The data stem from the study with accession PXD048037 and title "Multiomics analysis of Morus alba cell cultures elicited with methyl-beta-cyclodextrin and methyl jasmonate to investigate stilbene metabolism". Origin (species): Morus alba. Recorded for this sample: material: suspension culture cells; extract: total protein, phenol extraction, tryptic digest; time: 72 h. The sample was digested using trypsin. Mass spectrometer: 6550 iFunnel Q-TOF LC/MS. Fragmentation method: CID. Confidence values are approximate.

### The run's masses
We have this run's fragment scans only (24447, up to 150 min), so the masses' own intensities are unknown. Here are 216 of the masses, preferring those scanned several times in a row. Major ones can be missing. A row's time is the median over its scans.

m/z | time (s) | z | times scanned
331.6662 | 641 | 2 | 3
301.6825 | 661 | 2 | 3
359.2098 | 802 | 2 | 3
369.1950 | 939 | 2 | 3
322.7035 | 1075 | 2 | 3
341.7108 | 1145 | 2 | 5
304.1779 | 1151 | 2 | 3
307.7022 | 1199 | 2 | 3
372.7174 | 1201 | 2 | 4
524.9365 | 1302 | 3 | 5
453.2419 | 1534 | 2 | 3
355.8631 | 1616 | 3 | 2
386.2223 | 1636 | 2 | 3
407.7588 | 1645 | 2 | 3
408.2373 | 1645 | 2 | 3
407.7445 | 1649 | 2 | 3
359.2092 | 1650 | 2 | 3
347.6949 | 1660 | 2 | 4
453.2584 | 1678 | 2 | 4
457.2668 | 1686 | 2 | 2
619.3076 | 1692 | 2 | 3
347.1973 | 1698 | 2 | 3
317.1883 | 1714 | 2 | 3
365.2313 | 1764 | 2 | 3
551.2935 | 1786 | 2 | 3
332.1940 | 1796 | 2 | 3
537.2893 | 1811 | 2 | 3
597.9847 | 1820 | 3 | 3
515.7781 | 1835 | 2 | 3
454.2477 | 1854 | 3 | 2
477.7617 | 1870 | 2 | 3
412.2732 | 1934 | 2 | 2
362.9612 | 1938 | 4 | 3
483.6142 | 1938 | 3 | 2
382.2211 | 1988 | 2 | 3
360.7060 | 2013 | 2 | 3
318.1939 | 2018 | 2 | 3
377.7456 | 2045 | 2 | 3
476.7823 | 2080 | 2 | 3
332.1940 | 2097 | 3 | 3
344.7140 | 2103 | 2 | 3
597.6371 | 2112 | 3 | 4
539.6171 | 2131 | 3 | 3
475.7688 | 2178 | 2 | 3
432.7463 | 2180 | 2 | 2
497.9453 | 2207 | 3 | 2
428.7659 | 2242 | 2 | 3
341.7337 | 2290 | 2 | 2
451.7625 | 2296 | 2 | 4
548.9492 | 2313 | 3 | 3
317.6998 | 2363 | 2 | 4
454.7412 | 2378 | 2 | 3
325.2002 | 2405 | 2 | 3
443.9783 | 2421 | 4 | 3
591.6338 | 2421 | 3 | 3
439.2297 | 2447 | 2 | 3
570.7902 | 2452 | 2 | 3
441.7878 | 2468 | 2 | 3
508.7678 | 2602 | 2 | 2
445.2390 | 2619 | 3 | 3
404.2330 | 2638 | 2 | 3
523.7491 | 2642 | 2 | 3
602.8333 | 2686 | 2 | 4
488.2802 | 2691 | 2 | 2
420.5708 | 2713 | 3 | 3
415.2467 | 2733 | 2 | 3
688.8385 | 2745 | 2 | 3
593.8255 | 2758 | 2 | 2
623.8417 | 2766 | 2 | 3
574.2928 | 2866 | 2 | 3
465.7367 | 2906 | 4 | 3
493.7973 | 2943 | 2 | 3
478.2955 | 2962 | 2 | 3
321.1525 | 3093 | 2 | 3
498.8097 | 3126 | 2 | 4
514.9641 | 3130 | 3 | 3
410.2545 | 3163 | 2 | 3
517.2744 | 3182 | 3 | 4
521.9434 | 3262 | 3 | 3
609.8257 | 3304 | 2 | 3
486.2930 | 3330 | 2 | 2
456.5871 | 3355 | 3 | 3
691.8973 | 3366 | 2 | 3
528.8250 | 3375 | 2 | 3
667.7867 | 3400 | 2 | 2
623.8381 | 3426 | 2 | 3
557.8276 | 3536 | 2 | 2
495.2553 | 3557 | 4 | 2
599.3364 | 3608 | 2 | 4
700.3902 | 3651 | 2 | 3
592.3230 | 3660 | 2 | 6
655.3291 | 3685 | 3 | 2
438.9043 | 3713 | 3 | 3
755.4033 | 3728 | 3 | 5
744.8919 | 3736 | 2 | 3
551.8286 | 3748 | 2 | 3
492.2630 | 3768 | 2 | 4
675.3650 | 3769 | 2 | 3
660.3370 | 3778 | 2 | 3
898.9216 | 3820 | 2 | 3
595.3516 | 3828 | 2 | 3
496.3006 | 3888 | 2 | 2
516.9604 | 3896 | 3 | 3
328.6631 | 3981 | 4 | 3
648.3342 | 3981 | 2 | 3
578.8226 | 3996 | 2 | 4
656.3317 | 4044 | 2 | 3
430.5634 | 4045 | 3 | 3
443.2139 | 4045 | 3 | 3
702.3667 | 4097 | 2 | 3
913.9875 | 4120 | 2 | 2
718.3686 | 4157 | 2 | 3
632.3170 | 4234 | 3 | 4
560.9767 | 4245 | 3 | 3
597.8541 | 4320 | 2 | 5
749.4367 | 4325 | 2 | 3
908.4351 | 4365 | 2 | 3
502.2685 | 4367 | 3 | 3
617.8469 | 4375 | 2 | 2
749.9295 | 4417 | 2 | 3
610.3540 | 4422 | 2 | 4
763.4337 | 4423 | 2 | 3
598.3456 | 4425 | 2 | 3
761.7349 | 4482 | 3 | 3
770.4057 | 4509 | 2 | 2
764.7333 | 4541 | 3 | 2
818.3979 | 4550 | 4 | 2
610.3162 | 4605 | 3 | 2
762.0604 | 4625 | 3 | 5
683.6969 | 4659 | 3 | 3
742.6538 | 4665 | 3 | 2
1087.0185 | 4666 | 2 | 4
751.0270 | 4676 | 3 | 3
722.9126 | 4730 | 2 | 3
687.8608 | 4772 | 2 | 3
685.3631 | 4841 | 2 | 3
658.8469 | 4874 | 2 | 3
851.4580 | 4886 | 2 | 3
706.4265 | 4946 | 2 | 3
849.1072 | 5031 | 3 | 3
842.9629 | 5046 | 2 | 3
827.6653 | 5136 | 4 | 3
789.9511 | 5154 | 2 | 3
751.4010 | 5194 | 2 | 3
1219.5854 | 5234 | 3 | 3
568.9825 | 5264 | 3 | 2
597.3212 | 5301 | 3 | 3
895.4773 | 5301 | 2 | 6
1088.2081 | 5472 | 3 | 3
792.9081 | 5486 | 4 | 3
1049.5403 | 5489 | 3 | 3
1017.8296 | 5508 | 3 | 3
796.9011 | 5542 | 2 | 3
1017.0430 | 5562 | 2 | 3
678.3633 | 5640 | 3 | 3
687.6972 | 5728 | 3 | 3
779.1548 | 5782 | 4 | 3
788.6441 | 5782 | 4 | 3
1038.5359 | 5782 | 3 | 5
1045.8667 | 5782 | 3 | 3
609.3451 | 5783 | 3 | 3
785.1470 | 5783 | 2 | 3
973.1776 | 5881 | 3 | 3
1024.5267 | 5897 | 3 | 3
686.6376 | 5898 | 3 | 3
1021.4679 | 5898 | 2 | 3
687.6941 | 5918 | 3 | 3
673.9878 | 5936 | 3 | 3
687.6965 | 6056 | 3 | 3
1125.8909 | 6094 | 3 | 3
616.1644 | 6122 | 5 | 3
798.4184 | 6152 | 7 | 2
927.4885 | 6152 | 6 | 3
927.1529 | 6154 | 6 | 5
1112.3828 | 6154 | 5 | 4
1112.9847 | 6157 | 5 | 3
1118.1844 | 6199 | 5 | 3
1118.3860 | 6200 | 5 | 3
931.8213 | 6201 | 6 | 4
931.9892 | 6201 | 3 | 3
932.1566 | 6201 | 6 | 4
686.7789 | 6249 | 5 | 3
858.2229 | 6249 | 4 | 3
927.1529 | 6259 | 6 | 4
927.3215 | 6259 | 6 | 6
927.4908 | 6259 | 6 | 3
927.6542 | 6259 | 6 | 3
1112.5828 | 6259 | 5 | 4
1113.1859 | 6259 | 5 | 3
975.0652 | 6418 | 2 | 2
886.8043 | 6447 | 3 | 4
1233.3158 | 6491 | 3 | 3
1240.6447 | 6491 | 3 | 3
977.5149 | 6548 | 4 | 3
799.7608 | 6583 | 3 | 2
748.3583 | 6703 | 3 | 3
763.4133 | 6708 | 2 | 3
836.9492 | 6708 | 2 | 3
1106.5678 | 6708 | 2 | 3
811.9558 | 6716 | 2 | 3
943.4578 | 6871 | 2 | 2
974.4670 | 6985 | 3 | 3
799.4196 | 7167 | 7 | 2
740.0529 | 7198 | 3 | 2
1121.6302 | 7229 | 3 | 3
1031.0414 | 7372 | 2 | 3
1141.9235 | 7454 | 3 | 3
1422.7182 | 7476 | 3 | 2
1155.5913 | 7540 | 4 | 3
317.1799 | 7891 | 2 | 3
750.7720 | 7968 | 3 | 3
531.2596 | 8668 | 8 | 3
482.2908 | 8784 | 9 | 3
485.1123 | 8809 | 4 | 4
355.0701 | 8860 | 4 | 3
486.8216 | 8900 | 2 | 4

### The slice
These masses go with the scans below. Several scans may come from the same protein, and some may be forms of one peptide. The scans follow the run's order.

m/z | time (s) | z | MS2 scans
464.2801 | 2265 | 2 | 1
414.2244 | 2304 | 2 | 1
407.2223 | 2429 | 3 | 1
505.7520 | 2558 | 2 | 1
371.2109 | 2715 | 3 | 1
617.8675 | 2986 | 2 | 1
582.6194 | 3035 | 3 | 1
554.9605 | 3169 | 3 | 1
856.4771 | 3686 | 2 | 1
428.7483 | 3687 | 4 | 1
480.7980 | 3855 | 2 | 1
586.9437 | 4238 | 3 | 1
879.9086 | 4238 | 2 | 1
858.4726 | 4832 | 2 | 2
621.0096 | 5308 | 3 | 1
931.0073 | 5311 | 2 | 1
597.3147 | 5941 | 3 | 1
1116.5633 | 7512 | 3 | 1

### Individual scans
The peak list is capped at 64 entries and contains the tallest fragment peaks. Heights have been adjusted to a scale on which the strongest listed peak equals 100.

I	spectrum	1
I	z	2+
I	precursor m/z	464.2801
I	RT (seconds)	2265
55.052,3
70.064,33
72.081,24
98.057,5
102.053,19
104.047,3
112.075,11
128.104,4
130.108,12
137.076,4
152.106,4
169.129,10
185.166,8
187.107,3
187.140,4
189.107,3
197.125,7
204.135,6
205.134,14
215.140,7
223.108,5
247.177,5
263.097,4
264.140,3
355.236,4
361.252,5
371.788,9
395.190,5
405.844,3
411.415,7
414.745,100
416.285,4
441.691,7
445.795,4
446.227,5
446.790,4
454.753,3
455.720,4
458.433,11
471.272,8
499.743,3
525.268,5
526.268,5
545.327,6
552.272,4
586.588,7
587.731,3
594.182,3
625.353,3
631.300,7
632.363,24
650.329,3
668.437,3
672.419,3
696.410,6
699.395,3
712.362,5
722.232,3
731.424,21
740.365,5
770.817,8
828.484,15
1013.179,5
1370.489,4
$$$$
Peaks accounted for: 70.064 P immonium, 72.081 V immonium, 187.107 y2-NH3, 197.125 b2, 204.135 y2, 414.745 y8(2+), 416.285 y4, 545.327 y5, 625.353 b6, 632.363 y6, 731.424 y7, 828.484 y8
First choice: VPVSELVGK - 99%
Source protein: protein-disulfide reductase (L484_027762, W9S1Q2, Morus notabilis)

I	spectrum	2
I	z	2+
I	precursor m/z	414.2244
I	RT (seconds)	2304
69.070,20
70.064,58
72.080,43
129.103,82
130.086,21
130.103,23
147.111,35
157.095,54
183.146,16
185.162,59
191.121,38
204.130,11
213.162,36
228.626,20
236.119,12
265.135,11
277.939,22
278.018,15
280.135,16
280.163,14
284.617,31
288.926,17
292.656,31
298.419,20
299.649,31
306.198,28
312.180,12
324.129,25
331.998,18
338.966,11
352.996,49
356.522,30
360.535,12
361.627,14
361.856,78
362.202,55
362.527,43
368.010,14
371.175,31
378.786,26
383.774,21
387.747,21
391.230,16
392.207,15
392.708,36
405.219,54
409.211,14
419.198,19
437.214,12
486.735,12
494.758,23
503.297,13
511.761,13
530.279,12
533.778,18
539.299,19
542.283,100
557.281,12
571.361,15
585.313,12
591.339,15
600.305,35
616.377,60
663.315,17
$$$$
Peaks accounted for: 70.064 P immonium, 130.086 y1-NH3, 147.111 y1, 324.129 b3, 391.230 y3, 405.219 precursor-H2O(2+), 419.198 b4-H2O, 437.214 b4, 591.339 y5, 663.315 b6-H2O
First choice: [+27.9949]-HASIPFK - 30%
Source protein: Protein disulfide-isomerase (L484_007658, W9RV77, Morus notabilis), if the peptide is right

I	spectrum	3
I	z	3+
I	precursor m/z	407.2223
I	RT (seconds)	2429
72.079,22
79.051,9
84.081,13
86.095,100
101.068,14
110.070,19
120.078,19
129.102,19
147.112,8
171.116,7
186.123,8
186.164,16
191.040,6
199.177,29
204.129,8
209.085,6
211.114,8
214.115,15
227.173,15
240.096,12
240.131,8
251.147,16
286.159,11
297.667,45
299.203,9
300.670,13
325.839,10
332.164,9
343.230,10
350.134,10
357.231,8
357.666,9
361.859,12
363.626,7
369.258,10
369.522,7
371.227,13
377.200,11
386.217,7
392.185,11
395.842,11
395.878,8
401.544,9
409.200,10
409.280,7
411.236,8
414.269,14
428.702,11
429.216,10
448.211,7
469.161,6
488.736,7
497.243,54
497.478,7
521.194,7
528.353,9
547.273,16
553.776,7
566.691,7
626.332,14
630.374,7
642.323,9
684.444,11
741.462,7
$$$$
Peaks accounted for: 84.081 K-NH3 immonium, 86.095 L/I immonium, 110.070 H immonium, 120.078 F immonium, 129.102 y1-H2O, 147.112 y1, 199.177 a2, 227.173 b2, 297.667 y5(2+), 369.522 y9(3+), 392.185 y3-NH3, 401.544 precursor-NH3(3+), 409.200 y3, 428.702 y7(2+), 488.736 y8-NH3(2+), 497.243 y8(2+), 553.776 y9(2+), 626.332 b5
First choice: LIHFDGKFDK - 85%
Source protein: Protein disulfide-isomerase (L484_007658, W9RV77, Morus notabilis)

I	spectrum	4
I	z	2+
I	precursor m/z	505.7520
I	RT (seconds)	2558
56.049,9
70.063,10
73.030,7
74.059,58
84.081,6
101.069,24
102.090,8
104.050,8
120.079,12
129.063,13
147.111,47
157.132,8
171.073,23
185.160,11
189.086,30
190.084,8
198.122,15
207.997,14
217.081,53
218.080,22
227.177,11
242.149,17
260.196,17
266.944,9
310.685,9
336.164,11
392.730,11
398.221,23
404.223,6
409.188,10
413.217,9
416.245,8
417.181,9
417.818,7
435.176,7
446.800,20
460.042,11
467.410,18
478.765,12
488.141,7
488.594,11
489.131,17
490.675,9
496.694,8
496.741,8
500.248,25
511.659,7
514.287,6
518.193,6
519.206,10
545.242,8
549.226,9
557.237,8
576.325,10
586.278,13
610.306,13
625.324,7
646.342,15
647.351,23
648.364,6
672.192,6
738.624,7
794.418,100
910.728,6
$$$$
Peaks accounted for: 74.059 a1, 84.081 K-NH3 immonium, 104.050 M immonium, 120.079 F immonium, 147.111 y1, 189.086 a2, 217.081 b2, 260.196 y2, 417.181 b4-H2O, 496.741 precursor-H2O(2+), 549.226 b5, 647.351 y6, 794.418 y7
First choice: TDFANAMIK - 99%
Source protein: Peroxidase (L484_013984, W9QU60, Morus notabilis)

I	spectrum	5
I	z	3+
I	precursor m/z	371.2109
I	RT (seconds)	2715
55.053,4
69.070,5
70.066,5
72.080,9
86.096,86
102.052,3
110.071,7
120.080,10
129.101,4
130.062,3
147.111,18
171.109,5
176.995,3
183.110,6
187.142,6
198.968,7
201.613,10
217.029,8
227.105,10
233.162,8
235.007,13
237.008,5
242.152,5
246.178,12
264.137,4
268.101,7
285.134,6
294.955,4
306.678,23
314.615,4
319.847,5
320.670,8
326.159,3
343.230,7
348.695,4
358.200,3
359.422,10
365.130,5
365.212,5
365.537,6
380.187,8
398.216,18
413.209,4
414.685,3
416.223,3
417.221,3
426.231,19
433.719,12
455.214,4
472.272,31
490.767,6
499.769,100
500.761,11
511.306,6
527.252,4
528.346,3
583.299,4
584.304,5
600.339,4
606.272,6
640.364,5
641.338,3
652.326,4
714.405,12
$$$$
Peaks accounted for: 70.066 P immonium, 72.080 V immonium, 86.096 L/I immonium, 110.071 H immonium, 120.080 F immonium, 129.101 y1-H2O, 147.111 y1, 233.162 a2, 246.178 y2, 285.134 int FH, 320.670 b5(2+), 348.695 y6-H2O(2+), 358.200 y3-NH3, 365.537 precursor-NH3(3+), 380.187 int HIE, 398.216 b3, 417.221 y7-H2O(2+), 426.231 y7(2+), 433.719 b7(2+), 472.272 y4, 490.767 y8-H2O(2+), 499.769 y8(2+), 511.306 b4, 583.299 y5-H2O, 714.405 y6
First choice: LFHIEPEVK - 99%
Source protein: Protein disulfide-isomerase (L484_007658, W9RV77, Morus notabilis)

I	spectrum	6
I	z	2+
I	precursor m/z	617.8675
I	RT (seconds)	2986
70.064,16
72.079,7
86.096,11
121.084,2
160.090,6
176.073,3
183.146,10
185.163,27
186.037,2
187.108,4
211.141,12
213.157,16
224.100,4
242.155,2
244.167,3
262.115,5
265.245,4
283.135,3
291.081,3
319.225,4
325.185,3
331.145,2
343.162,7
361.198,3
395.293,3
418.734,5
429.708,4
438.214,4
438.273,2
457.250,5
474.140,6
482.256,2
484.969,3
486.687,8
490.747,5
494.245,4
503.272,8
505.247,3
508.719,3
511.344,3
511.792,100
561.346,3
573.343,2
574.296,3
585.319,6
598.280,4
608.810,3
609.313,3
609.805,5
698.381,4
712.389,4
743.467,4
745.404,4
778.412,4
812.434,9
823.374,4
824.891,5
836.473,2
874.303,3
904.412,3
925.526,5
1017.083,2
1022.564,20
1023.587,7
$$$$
Peaks accounted for: 70.064 P immonium, 72.079 V immonium, 86.096 L/I immonium, 185.163 a2, 187.108 y2, 213.157 b2, 325.185 int PIN, 438.273 int PINL, 457.250 y4, 503.272 y9-NH3(2+), 511.792 y9(2+), 573.343 b10(2+), 585.319 y5, 698.381 y6, 812.434 y7, 925.526 y8, 1022.564 y9
First choice: LVPINLQNRPA - 99%
Source protein: glutathione transferase (L484_005714, W9QWL1, Morus notabilis)

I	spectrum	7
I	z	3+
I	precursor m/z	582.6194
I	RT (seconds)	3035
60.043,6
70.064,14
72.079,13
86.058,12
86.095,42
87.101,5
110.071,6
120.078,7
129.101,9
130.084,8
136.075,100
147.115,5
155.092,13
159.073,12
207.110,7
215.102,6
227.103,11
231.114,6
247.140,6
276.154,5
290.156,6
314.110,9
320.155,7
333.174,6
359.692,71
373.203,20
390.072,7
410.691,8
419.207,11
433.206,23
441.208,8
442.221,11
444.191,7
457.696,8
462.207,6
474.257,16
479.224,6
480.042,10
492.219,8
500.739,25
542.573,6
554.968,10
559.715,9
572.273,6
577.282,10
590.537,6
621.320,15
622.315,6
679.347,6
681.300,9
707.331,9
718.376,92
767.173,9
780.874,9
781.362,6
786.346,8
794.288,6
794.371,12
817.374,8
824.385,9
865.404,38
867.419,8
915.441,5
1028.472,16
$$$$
Peaks accounted for: 70.064 P immonium, 86.095 L/I immonium, 110.071 H immonium, 129.101 y1-H2O, 130.084 y1-NH3, 136.075 Y immonium, 147.115 y1, 227.103 int PE, 276.154 y2, 359.692 y6(2+), 373.203 y3, 433.206 b8(2+), 474.257 y4, 572.273 int PFTPE, 621.320 y5, 679.347 b6, 718.376 y6, 794.371 b7, 865.404 b8, 1028.472 b9
First choice: IEEHGIDAYPFTPEK - 99%
Source protein: protein-disulfide reductase (L484_027762, W9S1Q2, Morus notabilis)

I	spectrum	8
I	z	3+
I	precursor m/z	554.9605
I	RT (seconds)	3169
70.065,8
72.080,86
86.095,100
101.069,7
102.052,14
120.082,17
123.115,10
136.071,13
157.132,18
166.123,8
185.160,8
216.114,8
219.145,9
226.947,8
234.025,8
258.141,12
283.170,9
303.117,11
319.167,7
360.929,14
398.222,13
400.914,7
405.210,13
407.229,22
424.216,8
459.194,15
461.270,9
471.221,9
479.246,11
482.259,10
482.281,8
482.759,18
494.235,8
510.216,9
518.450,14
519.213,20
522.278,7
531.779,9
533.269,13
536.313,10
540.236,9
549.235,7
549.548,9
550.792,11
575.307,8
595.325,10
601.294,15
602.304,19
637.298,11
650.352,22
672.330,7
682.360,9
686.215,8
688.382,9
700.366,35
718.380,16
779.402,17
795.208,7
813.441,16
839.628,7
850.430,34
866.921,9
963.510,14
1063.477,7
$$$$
Peaks accounted for: 72.080 V immonium, 86.095 L/I immonium, 120.082 F immonium, 258.141 y2-H2O, 398.222 b9-H2O(2+), 405.210 y3-H2O, 407.229 b9(2+), 482.259 y8(2+), 601.294 b7, 650.352 y5, 682.360 b8-H2O, 700.366 b8, 779.402 y6, 813.441 b9, 850.430 y7, 963.510 y8
First choice: KADGTGAVIAEQVFEK - 90%
Source protein: Guanine deaminase (L484_006179, W9QVD4, Morus notabilis)

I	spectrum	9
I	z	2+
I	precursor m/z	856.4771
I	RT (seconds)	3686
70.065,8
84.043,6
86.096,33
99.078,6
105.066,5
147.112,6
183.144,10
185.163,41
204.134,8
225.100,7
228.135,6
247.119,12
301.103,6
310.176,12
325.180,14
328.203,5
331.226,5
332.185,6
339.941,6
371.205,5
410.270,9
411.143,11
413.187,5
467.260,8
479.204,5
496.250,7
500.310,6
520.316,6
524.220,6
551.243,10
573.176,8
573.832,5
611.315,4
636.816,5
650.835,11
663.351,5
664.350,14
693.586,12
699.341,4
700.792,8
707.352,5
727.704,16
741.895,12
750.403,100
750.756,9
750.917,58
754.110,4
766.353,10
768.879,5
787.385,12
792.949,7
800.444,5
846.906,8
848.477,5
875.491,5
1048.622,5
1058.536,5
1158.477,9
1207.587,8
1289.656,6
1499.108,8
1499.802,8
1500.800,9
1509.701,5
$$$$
Relative to scan 6, the neutral mass is about 477.22 Da heavier. Shifted by that mass, divided by the ion's charge: that scan's y7 to 1289.656 (y10 here), y9 to 1499.802 (y12 here), y9(2+) to 750.403 (y12(2+) here).
Peaks accounted for: 70.065 P immonium, 84.043 Q-NH3 immonium, 86.096 L/I immonium, 147.112 y1, 185.163 a2, 310.176 y2, 496.250 y3, 520.316 b5-NH3, 636.816 y10-NH3(2+), 664.350 y5, 741.895 y12-NH3(2+), 750.403 y12(2+), 875.491 b8-NH3, 1048.622 b9, 1289.656 y10, 1499.802 y12, 1500.800 y12 13C
First choice: LVPINLQNRPAWYK - 90%
Source protein: glutathione transferase (L484_005714, W9QWL1, Morus notabilis)

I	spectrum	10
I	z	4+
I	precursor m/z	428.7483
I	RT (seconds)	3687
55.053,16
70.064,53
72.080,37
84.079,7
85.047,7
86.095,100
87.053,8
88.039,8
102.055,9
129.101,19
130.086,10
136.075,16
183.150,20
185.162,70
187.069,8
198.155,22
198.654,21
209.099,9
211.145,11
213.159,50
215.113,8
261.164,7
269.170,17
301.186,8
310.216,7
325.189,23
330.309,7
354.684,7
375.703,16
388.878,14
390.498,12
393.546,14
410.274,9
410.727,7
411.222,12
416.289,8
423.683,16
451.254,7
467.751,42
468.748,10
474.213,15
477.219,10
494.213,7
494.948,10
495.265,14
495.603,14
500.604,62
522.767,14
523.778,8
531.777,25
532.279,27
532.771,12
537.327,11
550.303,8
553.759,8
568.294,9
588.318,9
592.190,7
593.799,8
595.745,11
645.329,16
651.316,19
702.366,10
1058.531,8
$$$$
Peaks accounted for: 70.064 P immonium, 72.080 V immonium, 86.095 L/I immonium, 129.101 y1-H2O, 130.086 y1-NH3, 136.075 Y immonium, 183.150 int PI-CO, 185.162 a2, 211.145 int PI, 213.159 b2, 310.216 b3, 325.189 int PIN, 410.727 y6(2+), 467.751 y7(2+), 500.604 y12(3+), 531.777 y8(2+), 532.279 y8(2+) 13C, 588.318 y9(2+), 645.329 y10(2+)
First choice: LVPINLQNRPAWYK - 99%
Source protein: glutathione transferase (L484_005714, W9QWL1, Morus notabilis)

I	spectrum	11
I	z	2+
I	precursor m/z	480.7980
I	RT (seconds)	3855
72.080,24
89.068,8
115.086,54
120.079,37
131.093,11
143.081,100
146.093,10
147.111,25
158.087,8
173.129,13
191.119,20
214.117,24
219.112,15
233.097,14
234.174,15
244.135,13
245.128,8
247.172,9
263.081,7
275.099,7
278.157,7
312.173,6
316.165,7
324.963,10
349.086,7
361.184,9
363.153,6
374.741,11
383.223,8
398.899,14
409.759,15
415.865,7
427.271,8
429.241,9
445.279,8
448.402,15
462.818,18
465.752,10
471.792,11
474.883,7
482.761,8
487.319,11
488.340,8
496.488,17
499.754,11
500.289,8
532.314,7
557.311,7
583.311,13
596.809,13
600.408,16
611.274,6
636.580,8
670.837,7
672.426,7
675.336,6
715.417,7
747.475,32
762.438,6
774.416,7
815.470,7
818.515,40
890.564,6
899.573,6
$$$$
Peaks accounted for: 72.080 V immonium, 115.086 a2, 120.079 F immonium, 143.081 b2, 147.111 y1, 191.119 int AF-CO, 214.117 b3, 219.112 int AF, 361.184 b4, 409.759 y7(2+), 445.279 y8(2+), 471.792 precursor-H2O(2+), 487.319 y4, 600.408 y5, 715.417 b7, 747.475 y6, 818.515 y7
First choice: AAAFLQLVK - 99%
Source protein: Small glutamine-rich tetratricopeptide repeat-containing protein beta (L484_009109, W9QR79, Morus notabilis)

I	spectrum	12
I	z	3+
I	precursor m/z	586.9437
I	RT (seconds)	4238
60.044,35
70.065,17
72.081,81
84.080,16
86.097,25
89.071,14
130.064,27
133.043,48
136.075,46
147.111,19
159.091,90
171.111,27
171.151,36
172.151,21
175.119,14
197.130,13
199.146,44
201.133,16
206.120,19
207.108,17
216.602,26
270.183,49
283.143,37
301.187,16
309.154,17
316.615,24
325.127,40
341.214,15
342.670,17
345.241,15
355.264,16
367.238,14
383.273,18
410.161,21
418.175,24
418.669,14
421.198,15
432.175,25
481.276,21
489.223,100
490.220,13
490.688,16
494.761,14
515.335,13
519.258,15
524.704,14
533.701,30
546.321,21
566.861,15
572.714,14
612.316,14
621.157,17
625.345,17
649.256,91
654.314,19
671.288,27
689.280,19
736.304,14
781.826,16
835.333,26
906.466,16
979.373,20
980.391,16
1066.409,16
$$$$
Peaks accounted for: 60.044 S immonium, 70.065 P immonium, 72.081 V immonium, 86.097 L/I immonium, 133.043 C(cam) immonium, 136.075 Y immonium, 159.091 W immonium, 171.111 int VA, 171.151 a2, 175.119 y1, 199.146 b2, 216.602 y3(2+), 270.183 b3, 316.615 y5-NH3(2+), 325.127 y5(2+), 383.273 b4, 418.175 y6(2+), 489.223 y4, 524.704 y9-H2O(2+), 546.321 b5, 649.256 y5, 736.304 y12-H2O(2+), 835.333 y6, 906.466 b9-H2O, 979.373 y8, 1066.409 y9
First choice: VVAIYFSGSWC[+57.0215]GPC[+57.0215]R - 99%
Source protein: protein-disulfide reductase (L484_027762, W9S1Q2, Morus notabilis)

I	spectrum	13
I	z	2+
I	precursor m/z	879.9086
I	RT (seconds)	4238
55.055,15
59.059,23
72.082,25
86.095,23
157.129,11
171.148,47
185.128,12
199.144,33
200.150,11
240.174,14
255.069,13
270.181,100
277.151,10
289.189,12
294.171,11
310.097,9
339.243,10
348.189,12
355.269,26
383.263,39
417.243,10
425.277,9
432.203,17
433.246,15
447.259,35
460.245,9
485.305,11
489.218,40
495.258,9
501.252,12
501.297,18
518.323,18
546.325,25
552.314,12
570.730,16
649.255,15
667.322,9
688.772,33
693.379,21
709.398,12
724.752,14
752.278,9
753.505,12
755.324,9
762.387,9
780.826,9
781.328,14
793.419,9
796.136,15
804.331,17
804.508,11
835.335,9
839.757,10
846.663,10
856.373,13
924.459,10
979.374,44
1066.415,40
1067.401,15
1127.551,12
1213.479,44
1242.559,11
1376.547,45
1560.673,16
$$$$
The same neutral mass as scan 12, in a different charge state and at about the same time. Shared peaks include that scan's b3, b4, b5, y4, y5, y6, y8 and y9.
Peaks accounted for: 72.082 V immonium, 86.095 L/I immonium, 171.148 a2, 185.128 int AI, 199.144 b2, 270.181 b3, 277.151 int IY, 348.189 int AIY, 355.269 a4, 383.263 b4, 432.203 y3, 447.259 int VAIY, 489.218 y4, 495.258 int AIYF, 546.325 b5, 649.255 y5, 688.772 y11(2+), 780.826 y13(2+), 781.328 y13(2+) 13C, 835.335 y6, 979.374 y8, 1066.415 y9, 1213.479 y10, 1376.547 y11, 1560.673 y13
First choice: VVAIYFSGSWC[+57.0215]GPC[+57.0215]R - 99%
Source protein: protein-disulfide reductase (L484_027762, W9S1Q2, Morus notabilis)

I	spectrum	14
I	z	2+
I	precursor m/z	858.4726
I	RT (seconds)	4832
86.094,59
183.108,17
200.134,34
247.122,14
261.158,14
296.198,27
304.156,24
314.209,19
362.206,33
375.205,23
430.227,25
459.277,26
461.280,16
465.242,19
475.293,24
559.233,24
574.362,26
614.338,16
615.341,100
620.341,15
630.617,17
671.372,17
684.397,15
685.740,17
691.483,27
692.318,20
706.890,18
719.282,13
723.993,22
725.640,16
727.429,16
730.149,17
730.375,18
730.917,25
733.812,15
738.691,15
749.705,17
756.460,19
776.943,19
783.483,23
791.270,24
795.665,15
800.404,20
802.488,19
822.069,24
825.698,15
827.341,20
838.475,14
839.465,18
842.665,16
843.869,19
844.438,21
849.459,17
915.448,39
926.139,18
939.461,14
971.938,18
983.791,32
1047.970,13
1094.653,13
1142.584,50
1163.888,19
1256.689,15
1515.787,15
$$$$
Peaks accounted for: 86.094 L/I immonium, 296.198 b3-H2O, 304.156 y2, 314.209 b3, 362.206 int TLF, 375.205 int FLN, 461.280 b4, 475.293 int TLFL, 574.362 b5, 615.341 y5, 671.372 b6-NH3, 730.375 y6, 783.483 b7-H2O, 849.459 precursor-H2O(2+), 915.448 y8, 1142.584 y10, 1515.787 y13
First choice: VTLFLNLANDPTIER - 99%
Source protein: V-type proton ATPase subunit (L484_006060, W9QL95, Morus notabilis)

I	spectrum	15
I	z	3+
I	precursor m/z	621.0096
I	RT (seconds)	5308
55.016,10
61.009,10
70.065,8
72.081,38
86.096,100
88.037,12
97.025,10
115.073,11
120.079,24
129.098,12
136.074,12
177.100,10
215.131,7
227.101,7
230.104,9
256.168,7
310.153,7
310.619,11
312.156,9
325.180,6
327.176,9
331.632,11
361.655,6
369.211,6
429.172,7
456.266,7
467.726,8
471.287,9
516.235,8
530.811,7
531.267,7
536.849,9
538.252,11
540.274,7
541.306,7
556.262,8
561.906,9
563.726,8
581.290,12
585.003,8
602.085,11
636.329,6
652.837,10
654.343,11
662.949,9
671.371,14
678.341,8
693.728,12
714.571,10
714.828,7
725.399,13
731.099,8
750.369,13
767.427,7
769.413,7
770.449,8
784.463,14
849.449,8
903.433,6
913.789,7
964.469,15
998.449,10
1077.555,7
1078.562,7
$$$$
Peaks accounted for: 72.081 V immonium, 86.096 L/I immonium, 120.079 F immonium, 310.153 y5-NH3(2+), 636.329 y5, 652.837 y11(2+), 654.343 b7-NH3, 671.371 b7, 750.369 y6, 767.427 b8-NH3, 784.463 b8, 849.449 y7, 964.469 y8, 1077.555 y9, 1078.562 y9 13C
First choice: ITAGITNLLDVNFNVEK - 90%
Source protein: Acylpyruvase FAHD1 (L484_007204, W9SF71, Morus notabilis)

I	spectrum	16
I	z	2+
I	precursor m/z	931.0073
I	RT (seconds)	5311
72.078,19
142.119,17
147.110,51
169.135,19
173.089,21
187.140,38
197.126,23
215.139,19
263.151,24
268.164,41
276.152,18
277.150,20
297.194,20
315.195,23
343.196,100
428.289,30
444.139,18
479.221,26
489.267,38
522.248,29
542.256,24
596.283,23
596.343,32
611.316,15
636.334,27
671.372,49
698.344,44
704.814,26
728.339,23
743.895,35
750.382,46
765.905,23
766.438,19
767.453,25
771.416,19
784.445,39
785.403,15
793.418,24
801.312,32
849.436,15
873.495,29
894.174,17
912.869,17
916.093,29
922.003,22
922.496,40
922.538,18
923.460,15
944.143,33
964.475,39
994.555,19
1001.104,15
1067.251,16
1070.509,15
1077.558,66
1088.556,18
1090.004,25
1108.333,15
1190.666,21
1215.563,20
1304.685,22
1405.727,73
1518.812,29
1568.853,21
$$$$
Same neutral mass as scan 15, at another charge and at about the same time. The peaks in common include that scan's b7, b8, y5, y6, y7, y8 and y9.
Peaks accounted for: 72.078 V immonium, 187.140 a2, 197.126 b2-H2O, 215.139 b2, 268.164 b3-H2O, 276.152 y2, 343.196 b4, 489.267 y4, 636.334 y5, 671.372 b7, 750.382 y6, 766.438 b8-H2O, 784.445 b8, 849.436 y7, 922.003 precursor-H2O(2+), 922.496 precursor-NH3(2+), 964.475 y8, 994.555 b10-H2O, 1077.558 y9, 1304.685 y11, 1405.727 y12, 1518.812 y13
First choice: ITAGITNLLDVNFNVEK - 99%
Source protein: Acylpyruvase FAHD1 (L484_007204, W9SF71, Morus notabilis)

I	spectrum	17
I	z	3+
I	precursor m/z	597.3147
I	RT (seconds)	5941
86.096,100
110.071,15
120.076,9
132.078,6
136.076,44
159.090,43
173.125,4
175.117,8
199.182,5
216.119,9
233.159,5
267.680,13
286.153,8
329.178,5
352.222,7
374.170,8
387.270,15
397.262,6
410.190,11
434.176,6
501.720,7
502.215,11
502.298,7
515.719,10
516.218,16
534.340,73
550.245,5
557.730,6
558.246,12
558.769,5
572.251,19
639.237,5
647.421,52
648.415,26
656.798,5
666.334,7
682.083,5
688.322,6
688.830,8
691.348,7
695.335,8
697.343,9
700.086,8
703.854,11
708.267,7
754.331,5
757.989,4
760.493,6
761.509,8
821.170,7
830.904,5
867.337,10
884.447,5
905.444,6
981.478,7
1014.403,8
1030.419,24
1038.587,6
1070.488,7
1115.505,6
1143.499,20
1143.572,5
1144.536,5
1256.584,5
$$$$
Peaks accounted for: 86.096 L/I immonium, 110.071 H immonium, 136.076 Y immonium, 159.090 W immonium, 175.117 y1, 387.270 y3, 434.176 b7(2+), 515.719 b8(2+), 534.340 y4, 572.251 b9(2+), 639.237 b5, 647.421 y5, 760.493 y6, 1030.419 b8, 1038.587 y8, 1115.505 a9, 1143.499 b9, 1256.584 b10
First choice: WGEHELDYLLFIVR - 90%
Source protein: isopentenyl-diphosphate Delta-isomerase (IDI, A0A0M4LB00, Morus alba)

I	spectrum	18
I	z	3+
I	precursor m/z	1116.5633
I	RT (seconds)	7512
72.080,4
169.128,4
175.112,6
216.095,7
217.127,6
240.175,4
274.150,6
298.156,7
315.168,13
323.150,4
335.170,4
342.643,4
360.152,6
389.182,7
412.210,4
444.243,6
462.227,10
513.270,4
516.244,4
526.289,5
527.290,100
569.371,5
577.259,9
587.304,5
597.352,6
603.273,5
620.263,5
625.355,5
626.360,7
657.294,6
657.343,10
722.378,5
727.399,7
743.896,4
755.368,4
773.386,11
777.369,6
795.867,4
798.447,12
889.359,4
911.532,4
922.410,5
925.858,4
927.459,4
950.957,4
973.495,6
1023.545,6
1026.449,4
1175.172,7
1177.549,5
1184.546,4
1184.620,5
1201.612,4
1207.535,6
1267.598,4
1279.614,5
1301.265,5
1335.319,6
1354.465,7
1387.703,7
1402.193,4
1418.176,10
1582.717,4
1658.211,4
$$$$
Peaks accounted for: -
First choice: not identified

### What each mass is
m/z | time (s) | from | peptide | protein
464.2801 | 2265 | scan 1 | VPVSELVGK | protein-disulfide reductase (W9S1Q2)
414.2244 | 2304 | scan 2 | [+27.9949]-HASIPFK (only a guess) | Protein disulfide-isomerase (W9RV77), if the peptide is right
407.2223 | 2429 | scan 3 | LIHFDGKFDK | Protein disulfide-isomerase (W9RV77)
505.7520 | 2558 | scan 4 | TDFANAMIK | Peroxidase (W9QU60)
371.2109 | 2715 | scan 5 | LFHIEPEVK | Protein disulfide-isomerase (W9RV77)
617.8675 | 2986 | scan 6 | LVPINLQNRPA | glutathione transferase (W9QWL1)
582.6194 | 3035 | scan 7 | IEEHGIDAYPFTPEK | protein-disulfide reductase (W9S1Q2)
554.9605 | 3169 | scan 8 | KADGTGAVIAEQVFEK | Guanine deaminase (W9QVD4)
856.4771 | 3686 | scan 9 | LVPINLQNRPAWYK | glutathione transferase (W9QWL1)
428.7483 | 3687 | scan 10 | LVPINLQNRPAWYK | glutathione transferase (W9QWL1)
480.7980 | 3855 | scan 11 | AAAFLQLVK | Small glutamine-rich tetratricopeptide repeat-containing protein beta (W9QR79)
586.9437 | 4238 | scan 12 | VVAIYFSGSWC[+57.0215]GPC[+57.0215]R | protein-disulfide reductase (W9S1Q2)
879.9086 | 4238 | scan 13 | VVAIYFSGSWC[+57.0215]GPC[+57.0215]R | protein-disulfide reductase (W9S1Q2)
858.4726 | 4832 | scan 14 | VTLFLNLANDPTIER | V-type proton ATPase subunit (W9QL95)
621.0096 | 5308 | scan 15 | ITAGITNLLDVNFNVEK | Acylpyruvase FAHD1 (W9SF71)
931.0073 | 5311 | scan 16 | ITAGITNLLDVNFNVEK | Acylpyruvase FAHD1 (W9SF71)
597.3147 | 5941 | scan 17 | WGEHELDYLLFIVR | IDI
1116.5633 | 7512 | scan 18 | unlabelled | -

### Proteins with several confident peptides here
- Scans 1, 7, 12 and 13: 3 peptides of protein-disulfide reductase (L484_027762, W9S1Q2, Morus notabilis). These scans cover residues 42-56, 302-316 and 353-361 of its 568 residues.
- Scans 3 and 5: 2 peptides of Protein disulfide-isomerase (L484_007658, W9RV77, Morus notabilis). These scans cover residues 262-270 and 284-293 of its 583 residues. Scan 2 may belong here too.
- Scans 6, 9 and 10: 2 peptides of glutathione transferase (L484_005714, W9QWL1, Morus notabilis). These scans cover residues 58-71 of its 418 residues.